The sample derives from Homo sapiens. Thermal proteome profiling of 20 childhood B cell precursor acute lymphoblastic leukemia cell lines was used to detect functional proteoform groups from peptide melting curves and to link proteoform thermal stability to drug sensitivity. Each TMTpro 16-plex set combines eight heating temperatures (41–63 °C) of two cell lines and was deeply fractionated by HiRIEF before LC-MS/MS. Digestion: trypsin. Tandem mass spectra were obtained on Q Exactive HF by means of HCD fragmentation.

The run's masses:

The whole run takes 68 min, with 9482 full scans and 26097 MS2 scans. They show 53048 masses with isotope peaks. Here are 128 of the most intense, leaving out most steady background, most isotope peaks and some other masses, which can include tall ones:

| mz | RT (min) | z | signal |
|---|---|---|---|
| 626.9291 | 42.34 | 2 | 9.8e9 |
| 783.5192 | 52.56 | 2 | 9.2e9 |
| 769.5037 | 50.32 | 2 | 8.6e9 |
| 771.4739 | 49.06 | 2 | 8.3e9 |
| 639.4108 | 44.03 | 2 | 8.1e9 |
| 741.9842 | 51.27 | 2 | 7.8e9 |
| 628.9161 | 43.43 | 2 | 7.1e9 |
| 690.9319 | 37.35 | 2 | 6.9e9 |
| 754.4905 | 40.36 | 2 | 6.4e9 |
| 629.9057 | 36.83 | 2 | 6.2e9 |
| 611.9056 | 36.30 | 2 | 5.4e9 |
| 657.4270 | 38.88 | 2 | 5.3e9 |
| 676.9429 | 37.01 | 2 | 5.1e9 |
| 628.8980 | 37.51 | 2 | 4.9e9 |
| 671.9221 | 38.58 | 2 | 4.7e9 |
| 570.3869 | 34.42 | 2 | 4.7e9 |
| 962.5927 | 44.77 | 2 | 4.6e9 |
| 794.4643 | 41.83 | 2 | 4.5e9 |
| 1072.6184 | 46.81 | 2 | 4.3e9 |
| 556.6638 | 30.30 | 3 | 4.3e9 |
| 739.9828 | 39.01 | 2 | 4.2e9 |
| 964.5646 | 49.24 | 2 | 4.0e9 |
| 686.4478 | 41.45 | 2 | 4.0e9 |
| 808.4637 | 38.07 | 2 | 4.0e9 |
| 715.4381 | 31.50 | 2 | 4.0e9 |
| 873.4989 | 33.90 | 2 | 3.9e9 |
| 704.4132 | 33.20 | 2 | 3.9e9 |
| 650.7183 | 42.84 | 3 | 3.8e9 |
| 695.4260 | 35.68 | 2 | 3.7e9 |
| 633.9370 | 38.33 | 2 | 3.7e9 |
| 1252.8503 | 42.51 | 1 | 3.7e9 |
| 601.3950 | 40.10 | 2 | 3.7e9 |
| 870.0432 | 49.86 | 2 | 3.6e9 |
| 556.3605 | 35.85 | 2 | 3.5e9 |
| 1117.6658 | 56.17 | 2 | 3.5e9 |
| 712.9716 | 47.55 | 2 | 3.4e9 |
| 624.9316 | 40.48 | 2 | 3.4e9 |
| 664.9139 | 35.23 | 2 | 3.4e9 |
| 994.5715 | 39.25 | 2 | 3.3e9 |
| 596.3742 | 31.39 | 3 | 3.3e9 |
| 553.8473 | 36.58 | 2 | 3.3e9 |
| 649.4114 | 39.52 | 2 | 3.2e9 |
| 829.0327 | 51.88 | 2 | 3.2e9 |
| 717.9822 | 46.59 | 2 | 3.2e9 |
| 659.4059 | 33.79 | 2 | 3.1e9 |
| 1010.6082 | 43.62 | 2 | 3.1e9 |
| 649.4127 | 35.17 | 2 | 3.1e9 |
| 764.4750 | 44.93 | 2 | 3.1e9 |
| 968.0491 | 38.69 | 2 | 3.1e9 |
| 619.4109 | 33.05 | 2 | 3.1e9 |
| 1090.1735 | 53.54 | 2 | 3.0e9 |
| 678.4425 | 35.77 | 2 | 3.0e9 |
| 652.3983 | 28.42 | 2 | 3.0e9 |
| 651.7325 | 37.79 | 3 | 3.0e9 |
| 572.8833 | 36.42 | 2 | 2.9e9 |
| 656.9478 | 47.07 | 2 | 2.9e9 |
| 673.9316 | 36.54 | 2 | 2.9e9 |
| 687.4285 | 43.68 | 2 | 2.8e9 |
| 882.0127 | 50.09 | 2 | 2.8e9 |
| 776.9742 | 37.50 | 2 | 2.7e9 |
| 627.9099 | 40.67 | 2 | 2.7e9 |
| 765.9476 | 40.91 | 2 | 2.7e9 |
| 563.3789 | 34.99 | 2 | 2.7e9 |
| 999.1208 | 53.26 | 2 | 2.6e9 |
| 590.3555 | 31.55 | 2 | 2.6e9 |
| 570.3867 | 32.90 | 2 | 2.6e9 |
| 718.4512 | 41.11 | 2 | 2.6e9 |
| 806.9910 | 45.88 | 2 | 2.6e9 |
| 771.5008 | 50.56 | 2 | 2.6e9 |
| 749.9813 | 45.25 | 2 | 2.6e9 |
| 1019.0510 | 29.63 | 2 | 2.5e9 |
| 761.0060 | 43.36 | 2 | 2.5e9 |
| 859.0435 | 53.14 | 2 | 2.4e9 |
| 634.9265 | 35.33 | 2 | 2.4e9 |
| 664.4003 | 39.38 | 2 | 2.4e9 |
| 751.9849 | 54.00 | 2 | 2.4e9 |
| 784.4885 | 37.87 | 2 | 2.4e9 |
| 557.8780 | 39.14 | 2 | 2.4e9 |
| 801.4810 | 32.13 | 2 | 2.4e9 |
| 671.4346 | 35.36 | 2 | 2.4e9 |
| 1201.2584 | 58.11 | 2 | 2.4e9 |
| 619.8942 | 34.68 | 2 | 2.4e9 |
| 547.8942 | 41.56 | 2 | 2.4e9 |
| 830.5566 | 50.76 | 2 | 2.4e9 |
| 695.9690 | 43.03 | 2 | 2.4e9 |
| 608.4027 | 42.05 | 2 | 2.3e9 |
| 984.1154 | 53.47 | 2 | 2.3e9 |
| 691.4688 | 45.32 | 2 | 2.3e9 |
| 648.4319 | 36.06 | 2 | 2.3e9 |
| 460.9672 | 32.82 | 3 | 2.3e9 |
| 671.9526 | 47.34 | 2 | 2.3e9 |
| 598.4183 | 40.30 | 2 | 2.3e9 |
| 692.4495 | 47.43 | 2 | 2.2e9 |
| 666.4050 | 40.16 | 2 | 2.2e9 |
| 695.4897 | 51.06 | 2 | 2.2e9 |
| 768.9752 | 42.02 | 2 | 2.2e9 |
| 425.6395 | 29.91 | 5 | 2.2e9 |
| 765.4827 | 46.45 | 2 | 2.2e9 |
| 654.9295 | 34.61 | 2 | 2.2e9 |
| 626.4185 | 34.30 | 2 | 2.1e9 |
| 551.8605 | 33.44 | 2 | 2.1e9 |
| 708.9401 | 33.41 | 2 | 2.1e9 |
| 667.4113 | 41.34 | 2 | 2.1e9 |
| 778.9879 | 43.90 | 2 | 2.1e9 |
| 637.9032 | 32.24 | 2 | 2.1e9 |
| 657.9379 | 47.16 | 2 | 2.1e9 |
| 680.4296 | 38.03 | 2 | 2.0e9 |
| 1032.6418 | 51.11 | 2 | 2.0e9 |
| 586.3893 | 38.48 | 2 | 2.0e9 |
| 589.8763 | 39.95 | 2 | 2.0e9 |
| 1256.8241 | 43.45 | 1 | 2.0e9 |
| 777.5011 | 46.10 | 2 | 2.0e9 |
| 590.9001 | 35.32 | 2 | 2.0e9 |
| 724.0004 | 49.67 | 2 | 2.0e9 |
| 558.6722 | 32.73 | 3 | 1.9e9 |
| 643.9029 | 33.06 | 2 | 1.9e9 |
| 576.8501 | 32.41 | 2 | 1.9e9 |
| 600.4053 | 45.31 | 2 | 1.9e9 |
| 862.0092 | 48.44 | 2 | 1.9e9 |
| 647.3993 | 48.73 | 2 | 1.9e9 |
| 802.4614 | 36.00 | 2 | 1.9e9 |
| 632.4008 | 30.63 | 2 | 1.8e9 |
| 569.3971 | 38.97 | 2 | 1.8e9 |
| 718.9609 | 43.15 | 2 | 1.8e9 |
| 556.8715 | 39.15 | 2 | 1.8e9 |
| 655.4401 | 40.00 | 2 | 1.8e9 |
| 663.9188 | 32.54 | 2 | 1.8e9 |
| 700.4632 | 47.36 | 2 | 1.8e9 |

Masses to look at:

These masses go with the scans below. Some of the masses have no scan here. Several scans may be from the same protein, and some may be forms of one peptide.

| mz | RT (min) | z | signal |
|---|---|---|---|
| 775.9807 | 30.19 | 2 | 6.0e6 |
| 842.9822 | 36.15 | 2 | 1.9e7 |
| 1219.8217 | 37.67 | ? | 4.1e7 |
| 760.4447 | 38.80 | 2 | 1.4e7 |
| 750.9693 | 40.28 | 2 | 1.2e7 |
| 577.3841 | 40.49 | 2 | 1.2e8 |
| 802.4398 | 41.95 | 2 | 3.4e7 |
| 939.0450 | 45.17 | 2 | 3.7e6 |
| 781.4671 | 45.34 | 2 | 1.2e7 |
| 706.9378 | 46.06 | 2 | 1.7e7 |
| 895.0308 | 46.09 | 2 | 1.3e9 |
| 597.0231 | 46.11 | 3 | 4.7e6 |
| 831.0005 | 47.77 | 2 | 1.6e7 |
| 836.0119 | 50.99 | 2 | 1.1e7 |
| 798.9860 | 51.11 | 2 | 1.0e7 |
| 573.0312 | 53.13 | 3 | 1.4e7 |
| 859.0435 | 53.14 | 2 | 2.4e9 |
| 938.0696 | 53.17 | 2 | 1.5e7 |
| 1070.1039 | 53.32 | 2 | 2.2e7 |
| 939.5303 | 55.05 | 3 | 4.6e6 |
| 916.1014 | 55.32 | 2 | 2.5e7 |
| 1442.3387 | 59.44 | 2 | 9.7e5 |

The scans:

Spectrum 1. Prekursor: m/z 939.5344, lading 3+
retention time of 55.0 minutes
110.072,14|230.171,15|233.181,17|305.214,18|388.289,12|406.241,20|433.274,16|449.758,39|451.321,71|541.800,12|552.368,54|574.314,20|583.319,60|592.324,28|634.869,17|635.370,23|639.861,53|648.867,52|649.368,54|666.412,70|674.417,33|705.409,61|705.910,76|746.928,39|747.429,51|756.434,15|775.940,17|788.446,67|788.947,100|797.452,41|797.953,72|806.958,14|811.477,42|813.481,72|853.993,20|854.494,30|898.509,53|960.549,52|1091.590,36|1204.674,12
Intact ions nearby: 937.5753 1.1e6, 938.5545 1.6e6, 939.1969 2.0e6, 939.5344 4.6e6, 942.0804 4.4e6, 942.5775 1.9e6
Peak annotations:
- 451.321: y1
- 552.368: y2
- 666.412: y3
- 813.481: y4
- 960.549: y5
- 1091.590: y6
- 1204.674: y7
- 433.274: b1
- 674.417: b4
- 811.477: b5
- 406.241: b5^2+
- 898.509: b6
- 449.758: b6^2+
- 541.800: b8^2+
- 592.324: b9^2+
- 648.867: b10^2+
- 705.409: b11^2+
- 583.319: b9-18^2+
- 639.861: b10-18^2+
- 746.928: b12-18^2+
- 797.452: b13-18^2+
- 853.993: b14-18^2+
- 110.072: immonium H
- 305.214: whole tag
- 649.368: b10^2+ isotope
- 705.910: b11^2+ isotope
- 747.429: b12-18^2+ isotope
- 797.953: b13-18^2+ isotope
- 854.494: b14-18^2+ isotope
Peptide candidates:
1. [TMTpro]-QLGAHSPSTLLTTLMFFNTK[TMTpro] via the M+1 peak (confidence 99%)

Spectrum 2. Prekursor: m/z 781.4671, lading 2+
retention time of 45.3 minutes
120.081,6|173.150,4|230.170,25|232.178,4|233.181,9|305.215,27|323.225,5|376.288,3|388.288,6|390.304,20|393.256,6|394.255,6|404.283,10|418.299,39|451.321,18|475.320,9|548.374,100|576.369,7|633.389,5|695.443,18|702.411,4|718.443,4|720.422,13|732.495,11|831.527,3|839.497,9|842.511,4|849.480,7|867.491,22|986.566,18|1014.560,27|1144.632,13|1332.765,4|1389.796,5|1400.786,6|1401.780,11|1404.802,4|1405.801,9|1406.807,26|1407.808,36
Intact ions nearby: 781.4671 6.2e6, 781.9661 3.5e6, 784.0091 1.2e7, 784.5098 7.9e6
Peak annotations:
- 451.321: y1
- 548.374: y2
- 695.443: y3
- 842.511: y4
- 986.566: y6
- 1144.632: y8
- 418.299: b1
- 475.320: b2
- 576.369: b3
- 633.389: b4
- 720.422: b5
- 867.491: b6
- 1014.560: b7
- 702.411: b5-18
- 849.480: b6-18
- 390.304: a1
- 839.497: a6
- 120.081: immonium F
- 305.215: whole tag
Peptide candidates:
1. [TMTpro]-IGTGSFFPK[TMTpro] (confidence 99%)

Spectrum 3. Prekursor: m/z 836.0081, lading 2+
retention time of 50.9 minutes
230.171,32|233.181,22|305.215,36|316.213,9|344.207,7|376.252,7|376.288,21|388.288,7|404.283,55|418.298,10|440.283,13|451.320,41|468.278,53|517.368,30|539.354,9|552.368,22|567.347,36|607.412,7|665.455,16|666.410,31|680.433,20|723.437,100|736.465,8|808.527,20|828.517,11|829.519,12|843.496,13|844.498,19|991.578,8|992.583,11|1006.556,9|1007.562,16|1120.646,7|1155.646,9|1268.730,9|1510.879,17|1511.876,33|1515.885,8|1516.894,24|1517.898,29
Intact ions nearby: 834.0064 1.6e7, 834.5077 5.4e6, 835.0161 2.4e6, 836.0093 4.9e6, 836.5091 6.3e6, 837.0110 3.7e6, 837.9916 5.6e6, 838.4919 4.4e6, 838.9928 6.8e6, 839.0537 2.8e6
Peak annotations:
- 451.320: y1
- 552.368: y2
- 665.455: y3
- 828.517: y4
- 991.578: y5
- 404.283: b1
- 517.368: b2
- 680.433: b3
- 843.496: b4
- 1006.556: b5
- 376.288: a1
- 305.215: whole tag
- 829.519: y4 isotope
Peptide candidates:
1. [TMTpro]-VLYYYLTK[TMTpro] (confidence 99%)

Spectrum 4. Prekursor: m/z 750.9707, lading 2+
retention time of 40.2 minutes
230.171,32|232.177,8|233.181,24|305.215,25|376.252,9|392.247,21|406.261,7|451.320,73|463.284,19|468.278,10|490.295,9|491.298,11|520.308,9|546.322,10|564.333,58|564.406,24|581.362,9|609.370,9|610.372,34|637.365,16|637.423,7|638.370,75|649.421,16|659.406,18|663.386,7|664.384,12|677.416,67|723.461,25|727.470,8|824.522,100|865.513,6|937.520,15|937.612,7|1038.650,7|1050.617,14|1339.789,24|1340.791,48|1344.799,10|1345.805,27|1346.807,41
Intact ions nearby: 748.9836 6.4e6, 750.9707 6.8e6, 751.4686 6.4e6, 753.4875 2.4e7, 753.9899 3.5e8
Peak annotations:
- 451.320: y1
- 564.406: y2
- 727.470: y3
- 824.522: y4
- 937.612: y5
- 1038.650: y6
- 392.247: b1
- 463.284: b2
- 564.333: b3
- 677.416: b4
- 1050.617: b7
- 546.322: b3-18
- 659.406: b4-18
- 649.421: a4
- 305.215: whole tag
Peptide candidates:
1. [TMTpro]-SATLPYIK[TMTpro] (confidence 99%)

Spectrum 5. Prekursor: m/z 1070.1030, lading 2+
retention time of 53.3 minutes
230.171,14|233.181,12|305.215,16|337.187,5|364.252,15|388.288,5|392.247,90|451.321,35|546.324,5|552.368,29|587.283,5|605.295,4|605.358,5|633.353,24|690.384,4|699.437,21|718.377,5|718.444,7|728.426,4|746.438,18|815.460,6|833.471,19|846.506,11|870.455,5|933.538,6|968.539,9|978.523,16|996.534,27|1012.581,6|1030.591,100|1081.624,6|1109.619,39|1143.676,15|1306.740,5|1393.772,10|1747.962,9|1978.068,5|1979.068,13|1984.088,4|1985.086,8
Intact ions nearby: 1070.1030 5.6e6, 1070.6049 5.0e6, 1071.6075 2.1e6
Peak annotations:
- 451.321: y1
- 552.368: y2
- 699.437: y3
- 846.506: y4
- 933.538: y5
- 1030.591: y6
- 1143.676: y7
- 1306.740: y8
- 1393.772: y9
- 1747.962: y13
- 392.247: b1
- 546.324: b3
- 633.353: b4
- 746.438: b5
- 833.471: b6
- 996.534: b7
- 1109.619: b8
- 1012.581: y6-18
- 728.426: b5-18
- 815.460: b6-18
- 978.523: b7-18
- 364.252: a1
- 605.358: a4
- 718.444: a5
- 968.539: a7
- 1081.624: a8
- 605.295: internal PGSISY
- 305.215: whole tag
Peptide candidates:
1. [TMTpro]-SPGSISYLPSFFTK[TMTpro] (confidence 99%)

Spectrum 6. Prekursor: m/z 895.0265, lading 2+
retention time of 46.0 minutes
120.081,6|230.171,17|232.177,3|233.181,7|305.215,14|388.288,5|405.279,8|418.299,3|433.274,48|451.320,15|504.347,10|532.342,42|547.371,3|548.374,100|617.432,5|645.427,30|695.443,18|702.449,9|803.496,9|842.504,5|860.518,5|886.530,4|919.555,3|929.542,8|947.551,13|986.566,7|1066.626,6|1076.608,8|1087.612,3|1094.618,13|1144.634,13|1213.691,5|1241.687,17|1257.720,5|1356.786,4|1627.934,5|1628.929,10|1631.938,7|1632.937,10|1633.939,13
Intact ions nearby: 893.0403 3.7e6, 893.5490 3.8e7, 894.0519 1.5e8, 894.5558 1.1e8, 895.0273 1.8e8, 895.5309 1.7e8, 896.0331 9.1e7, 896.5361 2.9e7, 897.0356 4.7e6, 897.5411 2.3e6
Relative to scan 2, the neutral mass is about 227.12 Da heavier. Recurring here: that scan's y1, y2, y3, y4, y6 and y8. Shifted by that mass: scan 2's b1 to 645.427 (b3 here), b2 to 702.449 (b4 here), b3 to 803.496 (b5 here), b4 to 860.518 (b6 here), b5 to 947.551 (b7 here).
Peak annotations:
- 451.320: y1
- 548.374: y2
- 695.443: y3
- 842.504: y4
- 929.542: y5
- 986.566: y6
- 1087.612: y7
- 1144.634: y8
- 1257.720: y9
- 1356.786: y10
- 433.274: b1
- 532.342: b2
- 645.427: b3
- 702.449: b4
- 803.496: b5
- 860.518: b6
- 947.551: b7
- 1094.618: b8
- 1241.687: b9
- 1076.608: b8-18
- 405.279: a1
- 504.347: a2
- 617.432: a3
- 919.555: a7
- 1066.626: a8
- 1213.691: a9
- 120.081: immonium F
- 305.215: whole tag
Peptide candidates:
1. [TMTpro]-QVIGTGSFFPK[TMTpro] (confidence 99%)

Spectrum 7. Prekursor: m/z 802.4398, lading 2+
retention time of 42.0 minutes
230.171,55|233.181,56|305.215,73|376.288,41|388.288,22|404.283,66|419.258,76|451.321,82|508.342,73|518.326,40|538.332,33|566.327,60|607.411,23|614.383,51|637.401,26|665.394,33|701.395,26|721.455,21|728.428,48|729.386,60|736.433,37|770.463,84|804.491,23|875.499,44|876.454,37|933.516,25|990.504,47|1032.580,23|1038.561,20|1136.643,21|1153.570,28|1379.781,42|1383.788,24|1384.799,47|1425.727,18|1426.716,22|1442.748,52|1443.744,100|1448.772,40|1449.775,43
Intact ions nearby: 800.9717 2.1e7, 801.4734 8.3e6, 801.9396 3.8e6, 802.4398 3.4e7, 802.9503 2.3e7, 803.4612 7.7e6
Peak annotations:
- 451.321: y1
- 614.383: y2
- 728.428: y3
- 875.499: y4
- 1038.561: y5
- 419.258: b1
- 566.327: b2
- 729.386: b3
- 876.454: b4
- 990.504: b5
- 1153.570: b6
- 538.332: a2
- 701.395: a3
- 305.215: whole tag
Peptide candidates:
1. [TMTpro]-NFYFNYK[TMTpro] (confidence 99%)

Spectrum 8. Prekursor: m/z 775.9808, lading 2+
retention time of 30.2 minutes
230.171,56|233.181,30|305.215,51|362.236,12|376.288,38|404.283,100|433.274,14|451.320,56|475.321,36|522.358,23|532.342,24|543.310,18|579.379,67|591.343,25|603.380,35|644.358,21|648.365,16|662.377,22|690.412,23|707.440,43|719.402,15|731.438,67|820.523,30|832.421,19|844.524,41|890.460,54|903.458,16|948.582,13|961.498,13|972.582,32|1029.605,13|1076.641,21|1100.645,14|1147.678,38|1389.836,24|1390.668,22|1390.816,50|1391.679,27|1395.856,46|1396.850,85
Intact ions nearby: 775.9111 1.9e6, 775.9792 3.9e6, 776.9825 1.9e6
Peak annotations:
- 451.320: y1
- 522.358: y2
- 579.379: y3
- 707.440: y4
- 820.523: y5
- 948.582: y6
- 1076.641: y8
- 1147.678: y9
- 404.283: b1
- 475.321: b2
- 532.342: b3
- 603.380: b4
- 731.438: b5
- 844.524: b6
- 972.582: b7
- 1029.605: b8
- 1100.645: b9
- 690.412: y4-17
- 376.288: a1
- 305.215: whole tag
Peptide candidates:
1. [TMTpro]-VAGAQIQGAK[TMTpro] (confidence 99%)

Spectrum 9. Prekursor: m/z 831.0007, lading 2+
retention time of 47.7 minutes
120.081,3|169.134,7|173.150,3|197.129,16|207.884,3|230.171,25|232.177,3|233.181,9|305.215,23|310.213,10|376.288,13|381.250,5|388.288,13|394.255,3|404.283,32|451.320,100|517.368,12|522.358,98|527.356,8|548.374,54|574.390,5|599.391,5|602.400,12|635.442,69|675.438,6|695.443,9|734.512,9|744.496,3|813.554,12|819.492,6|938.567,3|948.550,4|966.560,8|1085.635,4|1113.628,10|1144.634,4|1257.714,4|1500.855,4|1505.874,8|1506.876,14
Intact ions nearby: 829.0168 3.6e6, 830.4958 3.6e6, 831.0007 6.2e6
Against scan 2, this peptide measures about 99.07 Da heavier. Shared peaks include scan 2's y1, y2, y3 and y8. Shifted by that mass: that scan's b1 to 517.368 (b2 here), b2 to 574.390 (b3 here), b3 to 675.438 (b4 here), b5 to 819.492 (b6 here), b6 to 966.560 (b7 here).
Peak annotations:
- 451.320: y1
- 548.374: y2
- 695.443: y3
- 1144.634: y8
- 1257.714: y9
- 404.283: b1
- 517.368: b2
- 574.390: b3
- 675.438: b4
- 819.492: b6
- 966.560: b7
- 1113.628: b8
- 948.550: b7-18
- 376.288: a1
- 938.567: a7
- 1085.635: a8
- 120.081: immonium F
- 305.215: whole tag
Peptide candidates:
1. [TMTpro]-VIGTGSFFPK[TMTpro] (confidence 99%)

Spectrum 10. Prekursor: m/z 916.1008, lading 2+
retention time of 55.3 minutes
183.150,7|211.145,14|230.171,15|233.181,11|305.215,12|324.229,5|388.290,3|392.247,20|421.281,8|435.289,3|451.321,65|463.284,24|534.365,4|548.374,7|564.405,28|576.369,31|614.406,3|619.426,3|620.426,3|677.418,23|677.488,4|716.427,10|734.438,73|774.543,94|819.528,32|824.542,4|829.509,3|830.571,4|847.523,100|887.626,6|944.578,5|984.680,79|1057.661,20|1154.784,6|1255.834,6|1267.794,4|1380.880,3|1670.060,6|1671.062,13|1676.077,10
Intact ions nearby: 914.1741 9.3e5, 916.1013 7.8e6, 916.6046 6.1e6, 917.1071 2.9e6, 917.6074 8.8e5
Peak annotations:
- 451.321: y1
- 564.405: y2
- 677.488: y3
- 774.543: y4
- 887.626: y5
- 984.680: y6
- 1154.784: y8
- 1255.834: y9
- 392.247: b1
- 463.284: b2
- 576.369: b3
- 677.418: b4
- 734.438: b5
- 847.523: b6
- 944.578: b7
- 1057.661: b8
- 1267.794: b10
- 1380.880: b11
- 716.427: b5-18
- 829.509: b6-18
- 435.289: a2
- 548.374: a3
- 819.528: a6
- 183.150: internal IP-28
- 211.145: internal IP
- 324.229: internal IPL
- 421.281: internal IPLP
- 534.365: internal PLPLI
- 305.215: whole tag
Peptide candidates:
1. [TMTpro]-SALTGIPLPLIK[TMTpro] (confidence 99%)

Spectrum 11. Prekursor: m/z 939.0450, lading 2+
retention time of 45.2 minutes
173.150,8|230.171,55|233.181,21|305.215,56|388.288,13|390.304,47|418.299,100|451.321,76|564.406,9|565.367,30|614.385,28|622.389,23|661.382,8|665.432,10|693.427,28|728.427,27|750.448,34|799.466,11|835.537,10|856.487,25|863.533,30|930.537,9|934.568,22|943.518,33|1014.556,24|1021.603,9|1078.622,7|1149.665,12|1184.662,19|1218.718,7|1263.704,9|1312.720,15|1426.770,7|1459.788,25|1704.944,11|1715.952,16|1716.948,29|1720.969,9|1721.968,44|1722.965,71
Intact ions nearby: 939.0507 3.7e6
Peak annotations:
- 451.321: y1
- 614.385: y2
- 728.427: y3
- 799.466: y4
- 856.487: y5
- 943.518: y6
- 1014.556: y7
- 1184.662: y9
- 1312.720: y11
- 1459.788: y12
- 418.299: b1
- 565.367: b2
- 622.389: b3
- 693.427: b4
- 750.448: b5
- 863.533: b6
- 934.568: b7
- 1021.603: b8
- 1078.622: b9
- 1149.665: b10
- 1263.704: b11
- 1426.770: b12
- 390.304: a1
- 665.432: a4
- 835.537: a6
- 930.537: parent-17^2+
- 305.215: whole tag
Peptide candidates:
1. [TMTpro]-IFGAGLASGANYK[TMTpro] (confidence 99%)

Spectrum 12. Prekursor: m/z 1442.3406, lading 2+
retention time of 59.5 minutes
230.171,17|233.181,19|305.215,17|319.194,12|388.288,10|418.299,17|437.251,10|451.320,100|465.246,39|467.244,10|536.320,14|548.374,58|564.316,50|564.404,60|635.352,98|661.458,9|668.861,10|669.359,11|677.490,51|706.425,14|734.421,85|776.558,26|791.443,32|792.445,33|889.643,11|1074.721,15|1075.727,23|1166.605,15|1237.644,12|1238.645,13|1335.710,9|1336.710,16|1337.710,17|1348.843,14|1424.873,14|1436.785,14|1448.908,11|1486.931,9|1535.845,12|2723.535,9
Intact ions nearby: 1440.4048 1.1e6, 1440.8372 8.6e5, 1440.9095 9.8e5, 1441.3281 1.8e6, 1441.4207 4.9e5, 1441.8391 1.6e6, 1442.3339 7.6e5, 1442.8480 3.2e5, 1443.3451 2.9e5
Peak annotations:
- 451.320: y1
- 564.404: y2
- 677.490: y3
- 776.558: y4
- 889.643: y5
- 1074.721: y7
- 465.246: b1
- 564.316: b2
- 635.352: b3
- 734.421: b4
- 791.443: b5
- 1335.710: b11
- 437.251: a1
- 536.320: a2
- 706.425: a4
- 305.215: whole tag
- 792.445: b5 isotope
- 1075.727: y7 isotope
- 1336.710: b11 isotope
- 1337.710: b11 2nd isotope
Peptide candidates:
1. [TMTpro]-C[Carbamidomethyl]VAVGPGGYAVVVC[Carbamidomethyl]IGQIVLLK[TMTpro] via the M+3 peak (confidence 90%)
2. [TMTpro]-C[Carbamidomethyl]VAVGPGGYAVVVC[Carbamidomethyl]IGQ[Deamidated]IVLLK[TMTpro] via the M+2 peak (confidence 5%)

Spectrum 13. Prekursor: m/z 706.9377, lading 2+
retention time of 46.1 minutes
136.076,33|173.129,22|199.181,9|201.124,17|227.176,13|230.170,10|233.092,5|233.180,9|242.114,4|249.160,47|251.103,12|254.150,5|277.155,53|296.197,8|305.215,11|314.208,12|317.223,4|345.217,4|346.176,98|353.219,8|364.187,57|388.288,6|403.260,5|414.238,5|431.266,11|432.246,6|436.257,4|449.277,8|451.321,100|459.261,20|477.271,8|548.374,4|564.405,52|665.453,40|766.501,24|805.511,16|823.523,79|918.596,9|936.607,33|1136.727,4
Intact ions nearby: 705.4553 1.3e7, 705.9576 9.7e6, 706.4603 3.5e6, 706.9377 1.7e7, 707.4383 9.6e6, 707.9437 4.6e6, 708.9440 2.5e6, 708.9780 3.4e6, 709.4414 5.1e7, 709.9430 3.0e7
Peak annotations:
- 451.321: y1
- 564.405: y2
- 665.453: y3
- 766.501: y4
- 823.523: y5
- 936.607: y6
- 1136.727: y8
- 277.155: b2
- 364.187: b3
- 477.271: b4
- 805.511: y5-18
- 403.260: y5-18^2+
- 918.596: y6-18
- 346.176: b3-18
- 459.261: b4-18
- 249.160: a2
- 449.277: a4
- 173.129: internal SI-28
- 199.181: internal IL-28
- 201.124: internal SI
- 227.176: internal IL
- 233.092: internal YS-18
- 251.103: internal YS
- 296.197: internal SIL-18
- 314.208: internal SIL
- 136.076: immonium Y
- 305.215: whole tag
Peptide candidates:
1. LYSILGTTLK[TMTpro] (confidence 99%)

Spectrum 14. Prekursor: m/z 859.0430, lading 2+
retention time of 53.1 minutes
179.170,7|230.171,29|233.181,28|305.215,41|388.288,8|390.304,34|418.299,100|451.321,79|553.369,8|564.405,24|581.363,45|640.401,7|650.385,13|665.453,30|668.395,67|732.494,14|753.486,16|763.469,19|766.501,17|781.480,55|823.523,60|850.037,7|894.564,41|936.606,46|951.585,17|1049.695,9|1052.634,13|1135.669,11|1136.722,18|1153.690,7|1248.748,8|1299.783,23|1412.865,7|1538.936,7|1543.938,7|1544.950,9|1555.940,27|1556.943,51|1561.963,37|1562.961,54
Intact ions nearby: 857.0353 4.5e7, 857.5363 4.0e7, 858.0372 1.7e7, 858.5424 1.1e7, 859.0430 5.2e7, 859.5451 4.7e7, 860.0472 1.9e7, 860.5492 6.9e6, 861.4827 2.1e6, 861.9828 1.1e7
Compared with scan 13, the neutral mass is about 304.21 Da heavier. The peaks in common include that scan's y1, y2, y3, y4, y5, y6 and y8. Shifted by that mass: that scan's b2 to 581.363, b3 to 668.395, b4 to 781.480.
Peak annotations:
- 451.321: y1
- 564.405: y2
- 665.453: y3
- 766.501: y4
- 823.523: y5
- 936.606: y6
- 1049.695: y7
- 1136.722: y8
- 1299.783: y9
- 418.299: b1
- 581.363: b2
- 668.395: b3
- 781.480: b4
- 894.564: b5
- 951.585: b6
- 1052.634: b7
- 1153.690: b8
- 763.469: b4-18
- 1135.669: b8-18
- 1248.748: b9-18
- 390.304: a1
- 553.369: a2
- 640.401: a3
- 753.486: a4
- 850.037: parent-18^2+
- 305.215: whole tag
Peptide candidates:
1. [TMTpro]-LYSILGTTLK[TMTpro] (confidence 99%)

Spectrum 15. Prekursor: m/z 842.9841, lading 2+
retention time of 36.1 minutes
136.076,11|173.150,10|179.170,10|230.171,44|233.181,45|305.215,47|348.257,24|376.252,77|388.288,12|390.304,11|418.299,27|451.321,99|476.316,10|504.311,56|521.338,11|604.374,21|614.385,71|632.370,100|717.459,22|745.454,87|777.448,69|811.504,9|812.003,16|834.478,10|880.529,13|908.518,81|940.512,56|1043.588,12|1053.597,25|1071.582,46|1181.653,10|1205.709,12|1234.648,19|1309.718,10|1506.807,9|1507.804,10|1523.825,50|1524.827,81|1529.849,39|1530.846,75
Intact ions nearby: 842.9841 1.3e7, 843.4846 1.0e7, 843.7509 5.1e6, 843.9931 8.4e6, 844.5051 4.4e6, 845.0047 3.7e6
Peak annotations:
- 451.321: y1
- 614.385: y2
- 777.448: y3
- 940.512: y4
- 1053.597: y5
- 1181.653: y6
- 1309.718: y7
- 376.252: b1
- 504.311: b2
- 632.370: b3
- 745.454: b4
- 908.518: b5
- 1071.582: b6
- 1234.648: b7
- 348.257: a1
- 476.316: a2
- 604.374: a3
- 717.459: a4
- 880.529: a5
- 1043.588: a6
- 834.478: parent-17^2+
- 136.076: immonium Y
- 305.215: whole tag
Peptide candidates:
1. [TMTpro]-AQQLYYYK[TMTpro] (confidence 99%)

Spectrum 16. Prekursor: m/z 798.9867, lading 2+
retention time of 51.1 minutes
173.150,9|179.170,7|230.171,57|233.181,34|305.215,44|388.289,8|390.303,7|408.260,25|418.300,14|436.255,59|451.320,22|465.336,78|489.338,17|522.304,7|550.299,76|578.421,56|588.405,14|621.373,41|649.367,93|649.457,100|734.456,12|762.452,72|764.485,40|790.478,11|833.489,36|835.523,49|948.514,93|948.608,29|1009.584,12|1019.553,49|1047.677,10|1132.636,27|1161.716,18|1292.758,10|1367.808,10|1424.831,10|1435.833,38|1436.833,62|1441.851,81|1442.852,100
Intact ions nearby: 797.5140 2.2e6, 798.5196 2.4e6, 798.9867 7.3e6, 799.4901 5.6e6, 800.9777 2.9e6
Peak annotations: no ion series assigned
Peptide candidates: no confident match

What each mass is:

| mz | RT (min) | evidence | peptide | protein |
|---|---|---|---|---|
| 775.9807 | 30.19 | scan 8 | [TMTpro]-VAGAQIQGAK[TMTpro] | NNT |
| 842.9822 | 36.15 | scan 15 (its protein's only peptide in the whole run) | [TMTpro]-AQQLYYYK[TMTpro] | ARHGAP25 (rests on one peptide) |
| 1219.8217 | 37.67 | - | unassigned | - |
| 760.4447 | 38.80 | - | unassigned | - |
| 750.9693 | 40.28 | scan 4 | [TMTpro]-SATLPYIK[TMTpro] | NCOR1 |
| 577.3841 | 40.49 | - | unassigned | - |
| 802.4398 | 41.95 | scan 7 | [TMTpro]-NFYFNYK[TMTpro] | NCOR1 (or a close relative) |
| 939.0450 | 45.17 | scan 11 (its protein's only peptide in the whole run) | [TMTpro]-IFGAGLASGANYK[TMTpro] | RASIP1 (rests on one peptide) |
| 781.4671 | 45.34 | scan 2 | [TMTpro]-IGTGSFFPK[TMTpro] | FHL1 (or a close relative) |
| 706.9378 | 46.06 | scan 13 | LYSILGTTLK[TMTpro] | WDR1 |
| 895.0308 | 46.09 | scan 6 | [TMTpro]-QVIGTGSFFPK[TMTpro] | FHL1 (or a close relative) |
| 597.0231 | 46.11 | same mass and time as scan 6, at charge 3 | [TMTpro]-QVIGTGSFFPK[TMTpro] | FHL1 (or a close relative) |
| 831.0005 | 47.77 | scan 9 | [TMTpro]-VIGTGSFFPK[TMTpro] | FHL1 (or a close relative) |
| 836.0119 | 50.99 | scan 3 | [TMTpro]-VLYYYLTK[TMTpro] | NCOR1 (or a close relative) |
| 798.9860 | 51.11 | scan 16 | unassigned | - |
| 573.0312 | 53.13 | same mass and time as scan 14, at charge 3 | [TMTpro]-LYSILGTTLK[TMTpro] | WDR1 |
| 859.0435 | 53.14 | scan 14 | [TMTpro]-LYSILGTTLK[TMTpro] | WDR1 |
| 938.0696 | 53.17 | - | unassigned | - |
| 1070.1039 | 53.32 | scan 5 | [TMTpro]-SPGSISYLPSFFTK[TMTpro] | NCOR1 |
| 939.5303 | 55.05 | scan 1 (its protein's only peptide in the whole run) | [TMTpro]-QLGAHSPSTLLTTLMFFNTK[TMTpro] via the M+1 peak | QRICH1 (rests on one peptide) |
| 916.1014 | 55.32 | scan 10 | [TMTpro]-SALTGIPLPLIK[TMTpro] | CDK2 |
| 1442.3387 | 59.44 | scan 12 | [TMTpro]-C[Carbamidomethyl]VAVGPGGYAVVVC[Carbamidomethyl]IGQIVLLK[TMTpro] via the M+3 peak | WDR1 |

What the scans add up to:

- Scans 2, 6 and 9: 3 peptides of Isoform 1 of Four and a half LIM domains protein 1 (FHL1, Q13642-1). These scans cover residues 134-144 of its 280 residues. Each could also come from a close relative.
- Scans 3, 4, 5 and 7: 4 peptides of Nuclear receptor corepressor 1 (NCOR1, O75376). These scans cover residues 475-482, 664-670, 1099-1106 and 2184-2197 of its 2440 residues. 2 of the peptides could also come from a close relative.
- Scans 12, 13 and 14: 2 peptides of WD repeat-containing protein 1 (WDR1, O75083). These scans cover residues 412-433 and 471-480 of its 606 residues.